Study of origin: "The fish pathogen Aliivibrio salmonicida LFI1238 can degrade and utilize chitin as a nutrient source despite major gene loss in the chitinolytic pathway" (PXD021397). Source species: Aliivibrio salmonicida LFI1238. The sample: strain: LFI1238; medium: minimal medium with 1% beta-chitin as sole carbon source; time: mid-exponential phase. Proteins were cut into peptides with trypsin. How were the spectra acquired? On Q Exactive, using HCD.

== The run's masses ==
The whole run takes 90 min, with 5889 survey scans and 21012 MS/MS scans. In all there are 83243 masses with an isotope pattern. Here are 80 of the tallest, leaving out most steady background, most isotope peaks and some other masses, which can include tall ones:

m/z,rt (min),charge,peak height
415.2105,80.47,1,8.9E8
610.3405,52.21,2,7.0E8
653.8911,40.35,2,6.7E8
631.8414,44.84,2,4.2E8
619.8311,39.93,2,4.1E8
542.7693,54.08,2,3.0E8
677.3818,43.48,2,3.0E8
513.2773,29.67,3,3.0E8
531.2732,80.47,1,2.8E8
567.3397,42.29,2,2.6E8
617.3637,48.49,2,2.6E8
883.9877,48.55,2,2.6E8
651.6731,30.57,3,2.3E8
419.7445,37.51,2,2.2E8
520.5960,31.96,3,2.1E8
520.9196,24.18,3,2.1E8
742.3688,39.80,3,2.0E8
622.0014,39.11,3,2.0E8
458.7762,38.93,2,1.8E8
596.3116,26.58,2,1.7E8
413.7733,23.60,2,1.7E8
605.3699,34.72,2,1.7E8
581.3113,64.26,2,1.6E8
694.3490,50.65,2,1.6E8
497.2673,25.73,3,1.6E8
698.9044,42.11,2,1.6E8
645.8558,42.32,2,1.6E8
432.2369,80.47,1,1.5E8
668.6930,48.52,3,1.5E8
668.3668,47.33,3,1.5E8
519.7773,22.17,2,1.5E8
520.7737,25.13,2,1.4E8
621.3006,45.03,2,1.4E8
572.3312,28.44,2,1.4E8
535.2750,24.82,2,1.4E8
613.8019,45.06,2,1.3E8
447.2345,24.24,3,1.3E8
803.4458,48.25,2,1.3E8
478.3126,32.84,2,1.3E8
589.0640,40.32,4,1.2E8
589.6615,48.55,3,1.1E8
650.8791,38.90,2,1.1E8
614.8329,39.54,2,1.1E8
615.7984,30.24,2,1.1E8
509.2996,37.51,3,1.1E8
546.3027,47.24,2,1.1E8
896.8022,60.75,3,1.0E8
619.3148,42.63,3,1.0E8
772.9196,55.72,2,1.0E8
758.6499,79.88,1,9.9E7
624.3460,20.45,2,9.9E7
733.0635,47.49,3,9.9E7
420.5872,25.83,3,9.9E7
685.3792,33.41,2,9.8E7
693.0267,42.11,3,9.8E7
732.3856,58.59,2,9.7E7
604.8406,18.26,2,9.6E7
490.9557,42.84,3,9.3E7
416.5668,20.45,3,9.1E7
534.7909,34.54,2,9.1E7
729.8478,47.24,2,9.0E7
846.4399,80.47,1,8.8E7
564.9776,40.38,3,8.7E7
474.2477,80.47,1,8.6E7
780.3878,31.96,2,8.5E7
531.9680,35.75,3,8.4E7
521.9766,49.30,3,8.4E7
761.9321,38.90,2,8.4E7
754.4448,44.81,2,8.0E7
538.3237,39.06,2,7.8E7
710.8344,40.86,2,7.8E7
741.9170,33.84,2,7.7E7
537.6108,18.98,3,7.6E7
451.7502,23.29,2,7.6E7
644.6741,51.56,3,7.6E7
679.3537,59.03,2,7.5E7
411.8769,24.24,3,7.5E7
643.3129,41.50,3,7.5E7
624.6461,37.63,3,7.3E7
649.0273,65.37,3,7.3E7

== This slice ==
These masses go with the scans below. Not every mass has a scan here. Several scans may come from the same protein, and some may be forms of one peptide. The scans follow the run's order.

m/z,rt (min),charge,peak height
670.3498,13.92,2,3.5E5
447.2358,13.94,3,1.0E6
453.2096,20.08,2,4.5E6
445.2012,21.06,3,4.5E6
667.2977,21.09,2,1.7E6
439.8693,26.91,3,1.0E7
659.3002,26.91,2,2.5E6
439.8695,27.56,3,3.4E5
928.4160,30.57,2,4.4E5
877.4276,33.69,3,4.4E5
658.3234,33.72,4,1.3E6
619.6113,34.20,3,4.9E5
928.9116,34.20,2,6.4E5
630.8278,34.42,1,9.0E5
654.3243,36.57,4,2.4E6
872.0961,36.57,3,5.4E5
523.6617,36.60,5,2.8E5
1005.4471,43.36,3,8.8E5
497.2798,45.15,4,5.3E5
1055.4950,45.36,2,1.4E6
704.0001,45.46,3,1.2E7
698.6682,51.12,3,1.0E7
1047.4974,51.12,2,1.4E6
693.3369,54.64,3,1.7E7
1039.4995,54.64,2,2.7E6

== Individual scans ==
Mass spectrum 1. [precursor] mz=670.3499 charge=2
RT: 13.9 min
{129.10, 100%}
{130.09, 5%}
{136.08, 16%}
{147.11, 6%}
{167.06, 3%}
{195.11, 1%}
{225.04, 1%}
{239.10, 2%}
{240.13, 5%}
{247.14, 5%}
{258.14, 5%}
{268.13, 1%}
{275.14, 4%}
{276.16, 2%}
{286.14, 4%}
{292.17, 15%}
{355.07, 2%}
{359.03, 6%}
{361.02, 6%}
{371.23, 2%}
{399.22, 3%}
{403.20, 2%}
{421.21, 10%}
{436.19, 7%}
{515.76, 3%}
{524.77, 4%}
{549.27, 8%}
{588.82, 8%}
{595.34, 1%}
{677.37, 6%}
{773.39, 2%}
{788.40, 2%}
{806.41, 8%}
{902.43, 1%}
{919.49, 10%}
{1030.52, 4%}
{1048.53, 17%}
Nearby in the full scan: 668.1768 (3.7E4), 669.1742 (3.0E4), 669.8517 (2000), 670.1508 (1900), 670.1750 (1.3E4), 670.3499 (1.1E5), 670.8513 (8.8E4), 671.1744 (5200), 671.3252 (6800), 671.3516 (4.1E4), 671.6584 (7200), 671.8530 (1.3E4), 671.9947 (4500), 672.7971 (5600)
Explained peaks: 129.10 -> y1-H2O; 1048.53 -> y8; 136.08 -> immonium Y; 292.17 -> b2; 421.21 -> b3; 919.49 -> y7; 588.82 -> y9++; 806.41 -> y6; 549.27 -> y4; 436.19 -> y3; 147.11 -> y1; 677.37 -> y5; 130.09 -> y1-NH3; 258.14 -> y2-H2O; 1030.52 -> y8-H2O; 524.77 -> y8++; 275.14 -> b2-NH3; 515.76 -> y8-H2O++; 788.40 -> y6-H2O; 403.20 -> b3-H2O; 276.16 -> y2; 371.23 -> int KEL
What it could be:
1. YKELEKLC[+57.0215]EK - 0.99

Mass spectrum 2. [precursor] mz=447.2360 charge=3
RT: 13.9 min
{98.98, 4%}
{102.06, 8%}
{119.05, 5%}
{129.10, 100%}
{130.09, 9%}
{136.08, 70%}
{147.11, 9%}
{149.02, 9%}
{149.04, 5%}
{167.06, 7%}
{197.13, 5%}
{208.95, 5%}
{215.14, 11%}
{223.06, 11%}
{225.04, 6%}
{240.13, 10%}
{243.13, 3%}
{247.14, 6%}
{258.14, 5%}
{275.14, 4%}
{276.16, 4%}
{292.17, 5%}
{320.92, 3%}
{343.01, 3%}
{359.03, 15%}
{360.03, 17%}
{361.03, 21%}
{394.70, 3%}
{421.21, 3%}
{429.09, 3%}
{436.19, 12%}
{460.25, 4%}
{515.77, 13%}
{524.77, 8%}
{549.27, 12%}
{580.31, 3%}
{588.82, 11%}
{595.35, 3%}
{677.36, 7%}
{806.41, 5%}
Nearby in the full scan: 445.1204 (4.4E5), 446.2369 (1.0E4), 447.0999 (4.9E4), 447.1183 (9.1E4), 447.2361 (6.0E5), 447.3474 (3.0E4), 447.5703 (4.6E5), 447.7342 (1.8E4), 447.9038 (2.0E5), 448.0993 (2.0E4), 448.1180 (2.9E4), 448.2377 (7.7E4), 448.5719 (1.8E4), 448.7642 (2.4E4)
The same neutral mass as scan 1, at another charge and at about the same time. Shared peaks include scan 1's y1, y2, y3, y4, y5, y6, y8++ and y9++.
Explained peaks: 129.10 -> y1-H2O; 136.08 -> immonium Y; 515.77 -> y8-H2O++; 436.19 -> y3; 549.27 -> y4; 588.82 -> y9++; 215.14 -> int EL-CO; 130.09 -> y1-NH3; 147.11 -> y1; 102.06 -> immonium E; 524.77 -> y8++; 677.36 -> y5; 258.14 -> y2-H2O; 806.41 -> y6; 292.17 -> b2; 275.14 -> y4++; 276.16 -> y2; 460.25 -> y7++; 421.21 -> b3; 243.13 -> int EL; 580.31 -> y9-NH3++; 394.70 -> y6-H2O++
What it could be:
1. YKELEKLC[+57.0215]EK - 0.99

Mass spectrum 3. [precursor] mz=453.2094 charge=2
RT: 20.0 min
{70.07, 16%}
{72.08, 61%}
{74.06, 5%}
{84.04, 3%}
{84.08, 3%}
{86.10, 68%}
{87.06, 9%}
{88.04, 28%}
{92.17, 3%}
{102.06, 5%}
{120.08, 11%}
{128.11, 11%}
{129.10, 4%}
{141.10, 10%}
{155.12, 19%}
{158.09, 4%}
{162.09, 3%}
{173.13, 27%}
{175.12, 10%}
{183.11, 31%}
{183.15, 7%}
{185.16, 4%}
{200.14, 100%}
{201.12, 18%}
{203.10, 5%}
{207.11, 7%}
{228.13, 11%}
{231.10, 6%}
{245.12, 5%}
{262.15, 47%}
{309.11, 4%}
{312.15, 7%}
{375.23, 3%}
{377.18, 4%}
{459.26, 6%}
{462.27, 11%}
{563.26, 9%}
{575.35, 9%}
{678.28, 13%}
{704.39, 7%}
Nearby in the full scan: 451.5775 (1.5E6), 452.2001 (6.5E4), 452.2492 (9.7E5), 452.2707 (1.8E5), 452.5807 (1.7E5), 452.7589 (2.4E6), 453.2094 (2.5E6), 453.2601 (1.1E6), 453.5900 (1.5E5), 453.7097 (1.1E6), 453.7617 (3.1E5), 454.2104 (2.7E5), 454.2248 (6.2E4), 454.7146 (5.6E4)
Explained peaks: 200.14 -> a2; 86.10 -> immonium L/I; 262.15 -> y2; 88.04 -> immonium D; 678.28 -> y5; 228.13 -> b2; 175.12 -> y1; 563.26 -> y4; 87.06 -> a1; 245.12 -> y2-NH3; 377.18 -> y3; 158.09 -> y1-NH3
What it could be:
1. NIDWDSR - 0.99
Apparently also in the isolation window: VTELSLSR [z=2] - 201.12 -> b2; 375.23 -> y3; 462.27 -> y4; 575.35 -> y5; 704.39 -> y6

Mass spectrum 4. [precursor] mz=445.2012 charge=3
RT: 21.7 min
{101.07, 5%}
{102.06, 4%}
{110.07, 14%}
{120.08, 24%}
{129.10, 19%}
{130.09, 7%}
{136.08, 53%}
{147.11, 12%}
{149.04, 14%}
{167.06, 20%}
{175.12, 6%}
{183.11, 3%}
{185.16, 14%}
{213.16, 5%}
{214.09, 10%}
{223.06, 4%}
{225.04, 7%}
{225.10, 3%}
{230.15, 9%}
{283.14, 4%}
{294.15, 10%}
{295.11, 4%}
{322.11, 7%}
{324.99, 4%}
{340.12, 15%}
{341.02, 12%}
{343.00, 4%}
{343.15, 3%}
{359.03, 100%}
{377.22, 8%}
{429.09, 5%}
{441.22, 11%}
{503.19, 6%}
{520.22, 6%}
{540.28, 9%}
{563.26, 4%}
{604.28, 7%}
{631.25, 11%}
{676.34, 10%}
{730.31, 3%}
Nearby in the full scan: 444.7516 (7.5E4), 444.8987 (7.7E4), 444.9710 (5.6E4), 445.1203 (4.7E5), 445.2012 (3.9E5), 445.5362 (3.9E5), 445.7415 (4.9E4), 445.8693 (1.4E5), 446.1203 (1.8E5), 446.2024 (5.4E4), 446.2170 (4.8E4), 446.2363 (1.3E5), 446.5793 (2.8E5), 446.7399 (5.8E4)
Explained peaks: 136.08 -> immonium Y; 120.08 -> immonium F; 129.10 -> y1-H2O; 340.12 -> b3; 110.07 -> immonium H; 147.11 -> y1; 631.25 -> b5; 441.22 -> y3; 294.15 -> y2; 230.15 -> y2-CH4SO; 540.28 -> y4-CH4SO; 377.22 -> y3-CH4SO; 130.09 -> y1-NH3; 322.11 -> b3-H2O; 604.28 -> y4; 503.19 -> b4; 101.07 -> immonium Q; 730.31 -> b6
What it could be:
1. DSHYQVYFM[+15.9949]K - 0.99

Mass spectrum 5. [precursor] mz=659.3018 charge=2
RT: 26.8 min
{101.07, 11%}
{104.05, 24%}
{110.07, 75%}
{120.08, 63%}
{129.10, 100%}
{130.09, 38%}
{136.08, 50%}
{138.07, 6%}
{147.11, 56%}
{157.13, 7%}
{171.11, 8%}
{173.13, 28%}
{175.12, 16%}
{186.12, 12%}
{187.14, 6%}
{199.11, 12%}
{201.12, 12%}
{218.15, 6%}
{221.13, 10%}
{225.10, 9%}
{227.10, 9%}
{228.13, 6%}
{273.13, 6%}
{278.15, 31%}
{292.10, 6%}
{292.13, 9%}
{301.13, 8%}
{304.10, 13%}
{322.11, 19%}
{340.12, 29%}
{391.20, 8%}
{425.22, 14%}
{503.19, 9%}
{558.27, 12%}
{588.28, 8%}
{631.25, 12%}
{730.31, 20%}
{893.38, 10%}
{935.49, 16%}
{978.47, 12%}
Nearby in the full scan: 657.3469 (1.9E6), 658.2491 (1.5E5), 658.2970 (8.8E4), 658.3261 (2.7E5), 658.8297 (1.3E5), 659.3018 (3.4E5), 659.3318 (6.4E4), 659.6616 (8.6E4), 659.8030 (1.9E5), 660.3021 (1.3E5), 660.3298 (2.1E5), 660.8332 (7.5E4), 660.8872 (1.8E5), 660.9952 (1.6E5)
Compared with scan 4, the neutral mass is about 15.99 Da lighter. Recurring here: that scan's b3, b4, b5, b6 and y1. Shifted by that mass: that scan's y2 to 278.15, y3 to 425.22, y4 to 588.28.
Explained peaks: 129.10 -> y1-H2O; 110.07 -> immonium H; 120.08 -> immonium F; 147.11 -> y1; 136.08 -> immonium Y; 130.09 -> y1-NH3; 278.15 -> y2; 340.12 -> b3; 104.05 -> immonium M; 730.31 -> b6; 322.11 -> b3-H2O; 425.22 -> y3; 631.25 -> b5; 978.47 -> y7; 558.27 -> y8++; 101.07 -> immonium Q; 893.38 -> b7; 503.19 -> b4; 225.10 -> int SH; 292.13 -> int YQ; 588.28 -> y4; 301.13 -> int HY; 391.20 -> int YQV; 273.13 -> int HY-CO; 228.13 -> int QV
What it could be:
1. DSHYQVYFMK - 0.99

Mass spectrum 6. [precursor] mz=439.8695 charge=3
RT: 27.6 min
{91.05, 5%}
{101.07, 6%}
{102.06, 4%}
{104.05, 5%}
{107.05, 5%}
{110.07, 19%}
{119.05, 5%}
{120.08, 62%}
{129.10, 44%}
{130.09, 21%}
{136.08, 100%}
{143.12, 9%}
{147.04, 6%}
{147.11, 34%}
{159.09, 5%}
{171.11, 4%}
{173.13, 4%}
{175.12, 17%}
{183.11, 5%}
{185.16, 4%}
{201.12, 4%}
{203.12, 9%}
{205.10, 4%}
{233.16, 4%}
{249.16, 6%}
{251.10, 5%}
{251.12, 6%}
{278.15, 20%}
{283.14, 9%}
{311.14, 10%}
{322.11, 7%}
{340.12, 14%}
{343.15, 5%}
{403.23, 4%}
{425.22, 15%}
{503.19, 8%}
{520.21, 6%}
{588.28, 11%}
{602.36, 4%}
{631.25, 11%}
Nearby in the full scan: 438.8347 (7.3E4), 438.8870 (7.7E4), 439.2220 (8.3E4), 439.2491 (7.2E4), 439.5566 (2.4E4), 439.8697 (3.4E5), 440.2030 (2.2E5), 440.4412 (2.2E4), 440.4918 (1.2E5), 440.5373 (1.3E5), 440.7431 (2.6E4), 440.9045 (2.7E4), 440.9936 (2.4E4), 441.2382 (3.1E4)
The same neutral mass as scan 5, in a different charge state. Recurring here: scan 5's b3, b4, b5, y1, y2, y3 and y4.
Explained peaks: 136.08 -> immonium Y; 120.08 -> immonium F; 129.10 -> y1-H2O; 147.11 -> y1; 130.09 -> y1-NH3; 278.15 -> y2; 110.07 -> immonium H; 425.22 -> y3; 340.12 -> b3; 588.28 -> y4; 631.25 -> b5; 311.14 -> int YF; 283.14 -> int YF-CO; 503.19 -> b4; 322.11 -> b3-H2O; 101.07 -> immonium Q; 104.05 -> immonium M
What it could be:
1. DSHYQVYFMK - 0.99

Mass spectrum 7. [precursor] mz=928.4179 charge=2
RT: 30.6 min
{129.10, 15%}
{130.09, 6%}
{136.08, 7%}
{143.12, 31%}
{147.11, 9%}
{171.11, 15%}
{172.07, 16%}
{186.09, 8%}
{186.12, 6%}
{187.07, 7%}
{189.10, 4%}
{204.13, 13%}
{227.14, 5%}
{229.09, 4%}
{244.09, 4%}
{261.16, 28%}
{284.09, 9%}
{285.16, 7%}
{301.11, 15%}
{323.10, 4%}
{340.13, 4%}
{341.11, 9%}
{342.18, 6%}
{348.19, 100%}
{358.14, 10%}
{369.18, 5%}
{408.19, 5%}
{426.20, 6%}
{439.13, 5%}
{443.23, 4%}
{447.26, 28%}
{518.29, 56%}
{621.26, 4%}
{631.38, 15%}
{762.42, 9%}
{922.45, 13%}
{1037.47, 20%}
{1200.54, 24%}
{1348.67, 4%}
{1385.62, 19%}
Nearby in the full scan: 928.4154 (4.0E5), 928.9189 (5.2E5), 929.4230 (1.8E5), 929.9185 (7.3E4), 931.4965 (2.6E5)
Explained peaks: 348.19 -> y4; 518.29 -> y6; 143.12 -> a2; 261.16 -> y3; 447.26 -> y5; 1200.54 -> y11; 1037.47 -> y10; 1385.62 -> y13; 172.07 -> int NG; 171.11 -> b2; 301.11 -> int NGE; 631.38 -> y7; 129.10 -> y1-H2O; 204.13 -> y2; 922.45 -> y9; 358.14 -> int NGEG; 147.11 -> y1; 762.42 -> y8; 186.09 -> int GQ; 136.08 -> immonium Y; 285.16 -> b3; 187.07 -> int GE; 342.18 -> b4; 186.12 -> y2-H2O; 130.09 -> y1-NH3; 439.13 -> int YDC[+57.0215]; 244.09 -> int GEG
What it could be:
1. GINGEGQYDC[+57.0215]MIAVSGGK - 0.99

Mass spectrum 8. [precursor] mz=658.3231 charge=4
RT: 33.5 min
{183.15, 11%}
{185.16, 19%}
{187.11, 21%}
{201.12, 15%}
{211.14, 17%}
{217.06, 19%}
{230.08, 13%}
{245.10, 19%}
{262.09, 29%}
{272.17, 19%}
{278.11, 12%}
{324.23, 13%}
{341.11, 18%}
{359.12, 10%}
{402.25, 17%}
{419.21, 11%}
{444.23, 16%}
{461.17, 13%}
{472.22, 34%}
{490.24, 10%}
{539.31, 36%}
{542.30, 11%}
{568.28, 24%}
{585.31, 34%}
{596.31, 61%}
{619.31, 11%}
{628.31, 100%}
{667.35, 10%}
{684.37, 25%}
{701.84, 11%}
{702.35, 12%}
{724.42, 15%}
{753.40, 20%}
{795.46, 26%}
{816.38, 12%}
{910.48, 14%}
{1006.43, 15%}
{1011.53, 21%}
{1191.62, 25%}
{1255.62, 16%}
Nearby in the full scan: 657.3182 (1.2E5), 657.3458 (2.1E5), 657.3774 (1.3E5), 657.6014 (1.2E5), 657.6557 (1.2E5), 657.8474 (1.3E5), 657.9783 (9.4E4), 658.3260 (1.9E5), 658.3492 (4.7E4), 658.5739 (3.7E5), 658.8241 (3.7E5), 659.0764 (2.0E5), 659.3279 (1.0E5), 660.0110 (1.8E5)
Explained peaks: 628.31 -> y11++; 596.31 -> y11-CH4SO++; 539.31 -> y4; 472.22 -> b4; 585.31 -> b5; 262.09 -> b2; 795.46 -> y7; 684.37 -> b6; 1191.62 -> y11-CH4SO; 568.28 -> b5-NH3; 187.11 -> int VS; 1011.53 -> y9; 753.40 -> b7-H2O; 245.10 -> int PM[+15.9949]; 341.11 -> int EDN-H2O; 211.14 -> int PL; 402.25 -> y3; 1255.62 -> y11; 444.23 -> a4; 724.42 -> y6; 910.48 -> y8; 230.08 -> int DN; 461.17 -> int PM[+15.9949]TD; 324.23 -> int PLL; 816.38 -> y14++; 702.35 -> y12++ M+1; 619.31 -> y11-H2O++; 183.15 -> int PL-CO; 419.21 -> y11+++; 701.84 -> y12++; 359.12 -> int EDN; 667.35 -> b6-NH3
What it could be:
1. M[+15.9949]NPLLVSVEDNFPM[+15.9949]TDAGKHNIR - 0.99

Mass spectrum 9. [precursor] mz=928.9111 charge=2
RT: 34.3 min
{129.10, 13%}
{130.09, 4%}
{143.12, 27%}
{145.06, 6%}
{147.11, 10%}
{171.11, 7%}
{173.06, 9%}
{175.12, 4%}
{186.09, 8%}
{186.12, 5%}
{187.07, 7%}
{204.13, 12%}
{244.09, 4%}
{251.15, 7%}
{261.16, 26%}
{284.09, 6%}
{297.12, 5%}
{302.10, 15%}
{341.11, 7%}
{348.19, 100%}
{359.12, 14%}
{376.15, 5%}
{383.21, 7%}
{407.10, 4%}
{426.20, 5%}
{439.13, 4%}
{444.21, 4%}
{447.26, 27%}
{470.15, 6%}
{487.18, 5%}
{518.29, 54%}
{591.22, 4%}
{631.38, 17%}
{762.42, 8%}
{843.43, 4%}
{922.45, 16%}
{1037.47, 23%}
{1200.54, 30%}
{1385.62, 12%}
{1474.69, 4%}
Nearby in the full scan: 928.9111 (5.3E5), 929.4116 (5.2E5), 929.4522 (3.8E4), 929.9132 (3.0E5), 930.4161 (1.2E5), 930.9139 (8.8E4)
Compared with scan 7, this peptide measures about 0.99 Da heavier. The peaks in common include scan 7's y5, y6, y7, y8, y9, y10, y11 and y13.
Explained peaks: 348.19 -> y4; 518.29 -> y6; 1200.54 -> y11; 447.26 -> y5; 143.12 -> a2; 261.16 -> y3; 1037.47 -> y10; 631.38 -> y7; 922.45 -> y9; 302.10 -> int N[+0.9840]GE; 359.12 -> int N[+0.9840]GEG; 129.10 -> y1-H2O; 1385.62 -> y13; 204.13 -> y2; 147.11 -> y1; 173.06 -> int N[+0.9840]G; 186.09 -> int GQ; 762.42 -> y8; 171.11 -> b2; 187.07 -> int GE; 145.06 -> int SG; 284.09 -> int N[+0.9840]GE-H2O; 186.12 -> y2-H2O; 407.10 -> int DC[+57.0215]M; 439.13 -> int YDC[+57.0215]; 244.09 -> int GEG; 130.09 -> y1-NH3
What it could be:
1. GIN[+0.9840]GEGQYDC[+57.0215]MIAVSGGK - 0.95

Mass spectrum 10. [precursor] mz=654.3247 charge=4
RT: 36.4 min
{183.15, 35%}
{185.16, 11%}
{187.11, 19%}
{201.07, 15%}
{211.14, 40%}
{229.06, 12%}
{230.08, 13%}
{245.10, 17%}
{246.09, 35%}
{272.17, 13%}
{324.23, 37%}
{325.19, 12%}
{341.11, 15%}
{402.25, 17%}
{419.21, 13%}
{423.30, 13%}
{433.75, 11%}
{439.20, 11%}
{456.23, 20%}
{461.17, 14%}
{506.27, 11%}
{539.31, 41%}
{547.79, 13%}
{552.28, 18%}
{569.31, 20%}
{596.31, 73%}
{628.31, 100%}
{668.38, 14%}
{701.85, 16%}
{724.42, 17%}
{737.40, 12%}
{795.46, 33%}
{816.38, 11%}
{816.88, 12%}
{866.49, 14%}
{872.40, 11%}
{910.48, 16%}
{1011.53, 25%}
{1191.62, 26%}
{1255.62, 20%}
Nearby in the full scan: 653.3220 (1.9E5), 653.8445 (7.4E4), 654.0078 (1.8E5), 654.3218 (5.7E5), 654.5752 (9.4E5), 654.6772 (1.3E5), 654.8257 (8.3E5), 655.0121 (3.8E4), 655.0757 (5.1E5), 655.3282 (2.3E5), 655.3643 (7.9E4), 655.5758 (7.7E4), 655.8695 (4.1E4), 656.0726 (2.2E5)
Relative to scan 8, the neutral mass is about 15.99 Da lighter. The peaks in common include scan 8's y7, y8, y9, y11, y11++, y11+++, y12++ and y14++. Shifted by that mass: that scan's b2 to 246.09, b4 to 456.23, b5 to 569.31, b6 to 668.38.
Explained peaks: 628.31 -> y11++; 596.31 -> y11-CH4SO++; 539.31 -> y4; 211.14 -> int PL; 324.23 -> int PLL; 246.09 -> b2; 183.15 -> int PL-CO; 795.46 -> y7; 1191.62 -> y11-CH4SO; 1011.53 -> y9; 456.23 -> b4; 1255.62 -> y11; 569.31 -> b5; 187.11 -> int VS; 552.28 -> b5-NH3; 724.42 -> y6; 245.10 -> int PM[+15.9949]; 402.25 -> y3; 701.85 -> y12++; 910.48 -> y8; 668.38 -> b6; 461.17 -> int PM[+15.9949]TD; 419.21 -> y11+++; 230.08 -> int DN; 423.30 -> int PLLV; 229.06 -> b2-NH3; 737.40 -> b7-H2O; 816.88 -> y14++ M+1; 325.19 -> int NPL; 506.27 -> y9++; 439.20 -> b4-NH3; 872.40 -> y15-NH3++; 816.38 -> y14++
What it could be:
1. MNPLLVSVEDNFPM[+15.9949]TDAGKHNIR - 0.99

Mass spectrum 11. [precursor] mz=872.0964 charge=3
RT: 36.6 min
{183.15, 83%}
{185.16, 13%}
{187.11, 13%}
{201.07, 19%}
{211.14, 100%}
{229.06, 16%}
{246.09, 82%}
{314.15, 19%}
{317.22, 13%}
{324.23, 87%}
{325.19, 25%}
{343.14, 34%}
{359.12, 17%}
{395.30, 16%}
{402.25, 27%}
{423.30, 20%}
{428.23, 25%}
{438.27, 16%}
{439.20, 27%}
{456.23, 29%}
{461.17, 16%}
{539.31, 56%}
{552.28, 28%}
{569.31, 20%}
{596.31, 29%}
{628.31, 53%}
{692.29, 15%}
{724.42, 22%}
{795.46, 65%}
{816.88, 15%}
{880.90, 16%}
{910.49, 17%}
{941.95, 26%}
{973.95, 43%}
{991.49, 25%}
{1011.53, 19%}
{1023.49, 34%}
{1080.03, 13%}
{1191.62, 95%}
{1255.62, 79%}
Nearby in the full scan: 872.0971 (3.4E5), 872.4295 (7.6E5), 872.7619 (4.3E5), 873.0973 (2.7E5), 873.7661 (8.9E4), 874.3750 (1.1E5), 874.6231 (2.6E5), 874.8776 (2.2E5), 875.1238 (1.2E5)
The same neutral mass as scan 10, at another charge and at about the same time. Recurring here: scan 10's y3, y4, y6, y7, y8, y9, y11 and y11++.
Explained peaks: 211.14 -> int PL; 1191.62 -> y11-CH4SO; 324.23 -> int PLL; 183.15 -> int PL-CO; 246.09 -> b2; 1255.62 -> y11; 795.46 -> y7; 539.31 -> y4; 628.31 -> y11++; 973.95 -> y17++; 343.14 -> b3; 1023.49 -> y18++; 596.31 -> y11-CH4SO++; 456.23 -> b4; 552.28 -> b5-NH3; 402.25 -> y3; 439.20 -> b4-NH3; 941.95 -> y17-CH4SO++; 428.23 -> a4; 991.49 -> y18-CH4SO++; 325.19 -> int NPL; 724.42 -> y6; 423.30 -> int PLLV; 569.31 -> b5; 1011.53 -> y9; 910.49 -> y8; 359.12 -> int EDN; 229.06 -> b2-NH3; 438.27 -> int NPLL; 880.90 -> y15++; 461.17 -> int PM[+15.9949]TD; 1080.03 -> y19++; 187.11 -> int VS
What it could be:
1. MNPLLVSVEDNFPM[+15.9949]TDAGKHNIR - 0.99

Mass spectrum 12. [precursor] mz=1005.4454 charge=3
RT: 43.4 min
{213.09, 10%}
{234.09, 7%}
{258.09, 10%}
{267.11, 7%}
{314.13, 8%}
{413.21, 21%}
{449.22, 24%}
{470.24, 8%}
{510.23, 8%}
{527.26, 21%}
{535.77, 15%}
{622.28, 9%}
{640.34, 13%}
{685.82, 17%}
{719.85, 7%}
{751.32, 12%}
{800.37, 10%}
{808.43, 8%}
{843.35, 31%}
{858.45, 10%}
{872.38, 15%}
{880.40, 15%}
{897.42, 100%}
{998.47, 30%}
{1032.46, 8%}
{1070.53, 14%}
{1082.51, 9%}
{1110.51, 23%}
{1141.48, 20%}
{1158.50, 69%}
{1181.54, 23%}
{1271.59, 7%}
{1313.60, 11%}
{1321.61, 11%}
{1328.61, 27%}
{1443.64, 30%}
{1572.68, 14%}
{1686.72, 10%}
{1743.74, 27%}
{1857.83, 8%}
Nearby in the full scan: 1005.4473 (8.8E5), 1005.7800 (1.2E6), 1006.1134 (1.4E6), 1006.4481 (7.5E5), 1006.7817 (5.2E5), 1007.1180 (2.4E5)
Explained peaks: 897.42 -> y7; 1158.50 -> y9; 843.35 -> b7; 998.47 -> y8; 1443.64 -> b13; 1328.61 -> b12; 1743.74 -> b16; 449.22 -> y7++; 1181.54 -> b11; 1110.51 -> b10; 413.21 -> y3; 527.26 -> y4; 1141.48 -> y9-NH3; 880.40 -> y7-NH3; 872.38 -> b16++; 1572.68 -> b14; 640.34 -> y5; 751.32 -> int PC[+57.0215]LNHE; 800.37 -> y6; 1686.72 -> b15; 213.09 -> int PD; 258.09 -> int PC[+57.0215]; 622.28 -> int PC[+57.0215]LNH; 1082.51 -> a10; 510.23 -> y4-NH3; 314.13 -> int PDT; 470.24 -> int PDTR; 267.11 -> int HE; 1271.59 -> y10
What it could be:
1. C[+39.9949]VMPDTRPGIAFDENGIC[+57.0215]TPC[+57.0215]LNHEK - 0.65

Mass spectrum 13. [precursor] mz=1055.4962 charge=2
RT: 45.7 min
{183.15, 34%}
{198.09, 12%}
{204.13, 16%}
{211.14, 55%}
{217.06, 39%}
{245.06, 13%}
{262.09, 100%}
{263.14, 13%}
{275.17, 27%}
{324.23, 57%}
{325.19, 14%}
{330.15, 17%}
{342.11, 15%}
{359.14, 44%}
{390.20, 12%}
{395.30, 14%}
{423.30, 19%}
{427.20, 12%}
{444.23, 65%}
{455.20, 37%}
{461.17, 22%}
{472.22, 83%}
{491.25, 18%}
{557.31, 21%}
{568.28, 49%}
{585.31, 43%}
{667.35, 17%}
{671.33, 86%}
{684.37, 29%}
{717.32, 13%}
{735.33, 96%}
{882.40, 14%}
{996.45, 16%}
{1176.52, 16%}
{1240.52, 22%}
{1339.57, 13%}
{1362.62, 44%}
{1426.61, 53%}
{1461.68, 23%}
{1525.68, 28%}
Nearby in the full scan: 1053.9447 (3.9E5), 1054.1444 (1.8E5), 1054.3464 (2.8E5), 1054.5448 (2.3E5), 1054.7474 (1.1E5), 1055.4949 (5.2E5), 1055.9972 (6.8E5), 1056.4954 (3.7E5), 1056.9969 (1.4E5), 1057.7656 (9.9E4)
Against scan 8, this peptide measures about 520.29 Da lighter. Recurring here: that scan's b2, b4, b5 and b6. Moved by the same mass: scan 8's y6 to 204.13 (y2 here), y7 to 275.17 (y3 here), y8 to 390.20 (y4 here), y9 to 491.25 (y5 here), y11 to 735.33 (y7 here).
Explained peaks: 262.09 -> b2; 735.33 -> y7; 671.33 -> y7-CH4SO; 472.22 -> b4; 444.23 -> a4; 324.23 -> int PLL; 211.14 -> int PL; 1426.61 -> y13; 568.28 -> b5-NH3; 359.14 -> b3; 1362.62 -> y13-CH4SO; 585.31 -> b5; 455.20 -> b4-NH3; 183.15 -> int PL-CO; 684.37 -> b6; 1525.68 -> y14; 275.17 -> y3; 1461.68 -> y14-CH4SO; 461.17 -> int PM[+15.9949]TD; 1240.52 -> y11; 557.31 -> a5; 423.30 -> int PLLV; 491.25 -> y5; 667.35 -> b6-NH3; 204.13 -> y2; 1176.52 -> y11-CH4SO; 996.45 -> y9; 342.11 -> b3-NH3; 325.19 -> int NPL; 882.40 -> y8; 1339.57 -> y12; 245.06 -> b2-NH3; 717.32 -> y7-H2O; 198.09 -> b2-CH4SO; 390.20 -> y4
What it could be:
1. M[+15.9949]NPLLVSVEDNFPM[+15.9949]TDAGK - 0.98

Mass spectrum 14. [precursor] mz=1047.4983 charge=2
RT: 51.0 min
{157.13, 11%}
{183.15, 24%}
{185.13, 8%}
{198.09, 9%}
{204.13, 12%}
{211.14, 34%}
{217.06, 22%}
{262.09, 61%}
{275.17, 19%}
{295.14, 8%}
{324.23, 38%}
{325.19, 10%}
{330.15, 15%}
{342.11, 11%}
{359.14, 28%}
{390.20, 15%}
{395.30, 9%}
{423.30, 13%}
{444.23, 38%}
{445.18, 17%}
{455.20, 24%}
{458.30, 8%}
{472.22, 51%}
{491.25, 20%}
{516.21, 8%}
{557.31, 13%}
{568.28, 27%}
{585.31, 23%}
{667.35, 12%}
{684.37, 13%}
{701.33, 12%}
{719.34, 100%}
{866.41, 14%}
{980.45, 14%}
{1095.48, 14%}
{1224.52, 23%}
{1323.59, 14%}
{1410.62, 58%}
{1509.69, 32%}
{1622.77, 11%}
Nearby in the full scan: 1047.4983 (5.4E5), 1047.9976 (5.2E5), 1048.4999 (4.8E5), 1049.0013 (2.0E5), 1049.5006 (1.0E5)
Compared with scan 13, this peptide measures about 16.00 Da lighter. Shared peaks include scan 13's b3, b4, b5, b6, y2, y3, y4 and y5. Moved by the same mass: scan 13's y7 to 719.34, y8 to 866.41, y9 to 980.45, y11 to 1224.52, y12 to 1323.59.
Explained peaks: 719.34 -> y7; 262.09 -> b2; 1410.62 -> y13; 472.22 -> b4; 324.23 -> int PLL; 444.23 -> a4; 211.14 -> int PL; 1509.69 -> y14; 359.14 -> b3; 568.28 -> b5-NH3; 455.20 -> b4-NH3; 183.15 -> int PL-CO; 1224.52 -> y11; 585.31 -> b5; 491.25 -> y5; 275.17 -> y3; 445.18 -> int PMTD; 390.20 -> y4; 330.15 -> int PMT; 1095.48 -> y10; 866.41 -> y8; 1323.59 -> y12; 980.45 -> y9; 423.30 -> int PLLV; 557.31 -> a5; 684.37 -> b6; 701.33 -> y7-H2O; 667.35 -> b6-NH3; 204.13 -> y2; 342.11 -> b3-NH3; 1622.77 -> y15; 325.19 -> int NPL; 198.09 -> b2-CH4SO; 516.21 -> int PMTDA; 295.14 -> b3-CH4SO
What it could be:
1. M[+15.9949]NPLLVSVEDNFPMTDAGK - 0.98

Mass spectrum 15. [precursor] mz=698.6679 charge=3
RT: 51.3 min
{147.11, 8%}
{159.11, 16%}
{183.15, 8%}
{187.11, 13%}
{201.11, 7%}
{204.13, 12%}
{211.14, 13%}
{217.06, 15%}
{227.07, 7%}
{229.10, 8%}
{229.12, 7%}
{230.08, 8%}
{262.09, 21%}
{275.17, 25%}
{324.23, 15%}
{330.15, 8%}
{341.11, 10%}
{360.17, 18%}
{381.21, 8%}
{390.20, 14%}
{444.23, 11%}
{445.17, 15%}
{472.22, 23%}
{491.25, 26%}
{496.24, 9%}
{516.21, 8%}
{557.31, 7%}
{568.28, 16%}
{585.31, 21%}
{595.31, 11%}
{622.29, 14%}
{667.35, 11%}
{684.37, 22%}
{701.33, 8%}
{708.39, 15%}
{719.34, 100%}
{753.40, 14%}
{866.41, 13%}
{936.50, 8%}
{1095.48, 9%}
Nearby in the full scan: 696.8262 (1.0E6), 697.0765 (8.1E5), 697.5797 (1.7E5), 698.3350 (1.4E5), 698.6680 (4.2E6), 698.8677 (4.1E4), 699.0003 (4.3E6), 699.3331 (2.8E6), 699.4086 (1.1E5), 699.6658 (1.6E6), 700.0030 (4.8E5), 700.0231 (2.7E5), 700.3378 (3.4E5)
Same neutral mass as scan 14, in a different charge state and at about the same time. Shared peaks include that scan's b6, y2, y3, y4, y5, y7, y8 and y10.
Explained peaks: 719.34 -> y7; 491.25 -> y5; 275.17 -> y3; 472.22 -> b4; 684.37 -> b6; 262.09 -> b2; 585.31 -> b5; 360.17 -> y7++; 568.28 -> b5-NH3; 445.17 -> int PMTD; 324.23 -> int PLL; 622.29 -> y6; 753.40 -> b7-H2O; 390.20 -> y4; 187.11 -> y2-NH3; 866.41 -> y8; 211.14 -> int PL; 204.13 -> y2; 667.35 -> b6-NH3; 444.23 -> a4; 1095.48 -> y10; 701.33 -> y7-H2O; 229.10 -> int PM; 330.15 -> int PMT; 183.15 -> int PL-CO; 230.08 -> int DN; 516.21 -> int PMTDA; 147.11 -> y1; 201.11 -> int PM-CO; 557.31 -> a5; 229.12 -> int VE
What it could be:
1. M[+15.9949]NPLLVSVEDNFPMTDAGK - 0.99
Apparently also in the isolation window: FDKFSTTFGQDILVDFSK [z=3] - 381.21 -> y3; 496.24 -> y4; 595.31 -> y5; 708.39 -> y6; 936.50 -> y8

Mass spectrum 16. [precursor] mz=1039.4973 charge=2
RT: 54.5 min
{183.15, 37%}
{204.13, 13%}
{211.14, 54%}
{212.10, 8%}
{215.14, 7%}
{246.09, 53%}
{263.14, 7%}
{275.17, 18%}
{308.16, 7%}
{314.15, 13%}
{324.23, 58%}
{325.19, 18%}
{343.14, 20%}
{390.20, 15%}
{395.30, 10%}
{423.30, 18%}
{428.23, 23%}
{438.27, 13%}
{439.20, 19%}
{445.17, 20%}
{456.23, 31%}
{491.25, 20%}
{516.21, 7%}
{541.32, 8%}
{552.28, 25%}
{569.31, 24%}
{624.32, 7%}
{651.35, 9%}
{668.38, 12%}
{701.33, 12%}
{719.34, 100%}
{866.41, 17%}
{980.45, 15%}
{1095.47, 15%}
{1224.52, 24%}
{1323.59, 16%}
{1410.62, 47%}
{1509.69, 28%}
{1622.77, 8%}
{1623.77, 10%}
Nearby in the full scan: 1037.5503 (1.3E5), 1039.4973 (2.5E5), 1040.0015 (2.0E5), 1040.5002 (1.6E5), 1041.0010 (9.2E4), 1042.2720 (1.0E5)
Against scan 15, this peptide measures about 16.00 Da lighter. Shared peaks include that scan's y2, y3, y4, y5, y7, y8 and y10. Moved by the same mass: that scan's b2 to 246.09, b4 to 456.23, b5 to 569.31, b6 to 668.38.
Explained peaks: 719.34 -> y7; 324.23 -> int PLL; 211.14 -> int PL; 246.09 -> b2; 1410.62 -> y13; 183.15 -> int PL-CO; 456.23 -> b4; 1509.69 -> y14; 552.28 -> b5-NH3; 569.31 -> b5; 1224.52 -> y11; 428.23 -> a4; 445.17 -> int PMTD; 343.14 -> b3; 491.25 -> y5; 439.20 -> b4-NH3; 275.17 -> y3; 325.19 -> int NPL; 423.30 -> int PLLV; 866.41 -> y8; 1323.59 -> y12; 390.20 -> y4; 1095.47 -> y10; 980.45 -> y9; 438.27 -> int NPLL; 204.13 -> y2; 668.38 -> b6; 701.33 -> y7-H2O; 1623.77 -> y15 M+1; 651.35 -> b6-NH3; 212.10 -> int NP; 1622.77 -> y15; 541.32 -> a5; 516.21 -> int PMTDA
What it could be:
1. MNPLLVSVEDNFPMTDAGK - 0.98

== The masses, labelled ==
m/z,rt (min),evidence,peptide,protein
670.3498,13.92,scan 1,YKELEKLC[+57.0215]EK,Putative outer membrane protein (B6EPC2)
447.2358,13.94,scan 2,YKELEKLC[+57.0215]EK,Putative outer membrane protein (B6EPC2)
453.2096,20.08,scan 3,NIDWDSR,Putative outer membrane protein (B6EPC2)
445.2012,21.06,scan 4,DSHYQVYFM[+15.9949]K,Putative outer membrane protein (B6EPC2)
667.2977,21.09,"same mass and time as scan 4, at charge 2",DSHYQVYFM[+15.9949]K,Putative outer membrane protein (B6EPC2)
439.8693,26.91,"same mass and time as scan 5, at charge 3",DSHYQVYFMK,Putative outer membrane protein (B6EPC2)
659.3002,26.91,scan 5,DSHYQVYFMK,Putative outer membrane protein (B6EPC2)
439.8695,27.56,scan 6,DSHYQVYFMK,Putative outer membrane protein (B6EPC2)
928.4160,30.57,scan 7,GINGEGQYDC[+57.0215]MIAVSGGK,Putative outer membrane protein (B6EPC2)
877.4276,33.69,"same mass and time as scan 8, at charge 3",M[+15.9949]NPLLVSVEDNFPM[+15.9949]TDAGKHNIR,Putative outer membrane protein (B6EPC2)
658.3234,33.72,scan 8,M[+15.9949]NPLLVSVEDNFPM[+15.9949]TDAGKHNIR,Putative outer membrane protein (B6EPC2)
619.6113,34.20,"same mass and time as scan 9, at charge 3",GIN[+0.9840]GEGQYDC[+57.0215]MIAVSGGK,Putative outer membrane protein (B6EPC2)
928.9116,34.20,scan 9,GIN[+0.9840]GEGQYDC[+57.0215]MIAVSGGK,Putative outer membrane protein (B6EPC2)
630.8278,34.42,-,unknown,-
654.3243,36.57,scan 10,MNPLLVSVEDNFPM[+15.9949]TDAGKHNIR,Putative outer membrane protein (B6EPC2)
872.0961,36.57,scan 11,MNPLLVSVEDNFPM[+15.9949]TDAGKHNIR,Putative outer membrane protein (B6EPC2)
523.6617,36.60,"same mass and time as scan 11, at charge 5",MNPLLVSVEDNFPM[+15.9949]TDAGKHNIR,Putative outer membrane protein (B6EPC2)
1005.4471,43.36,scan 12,C[+39.9949]VMPDTRPGIAFDENGIC[+57.0215]TPC[+57.0215]LNHEK (uncertain),"Putative outer membrane protein (B6EPC2), if the peptide is right"
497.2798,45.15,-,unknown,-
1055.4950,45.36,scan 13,M[+15.9949]NPLLVSVEDNFPM[+15.9949]TDAGK,Putative outer membrane protein (B6EPC2)
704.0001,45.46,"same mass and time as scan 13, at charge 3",M[+15.9949]NPLLVSVEDNFPM[+15.9949]TDAGK,Putative outer membrane protein (B6EPC2)
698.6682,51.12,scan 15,M[+15.9949]NPLLVSVEDNFPMTDAGK,Putative outer membrane protein (B6EPC2)
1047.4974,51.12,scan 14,M[+15.9949]NPLLVSVEDNFPMTDAGK,Putative outer membrane protein (B6EPC2)
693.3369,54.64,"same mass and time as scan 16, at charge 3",MNPLLVSVEDNFPMTDAGK,Putative outer membrane protein (B6EPC2)
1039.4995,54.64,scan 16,MNPLLVSVEDNFPMTDAGK,Putative outer membrane protein (B6EPC2)

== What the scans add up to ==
- Scans 1, 2, 3, 4, 5, 6, 7, 8, 9, 10, 11, 13, 14, 15 and 16: 6 peptides of Putative outer membrane protein (VSAL_I0165, B6EPC2). These scans cover residues 35-51, 54-81 and 86-108 of its 367 residues. Scan 12 may belong here too.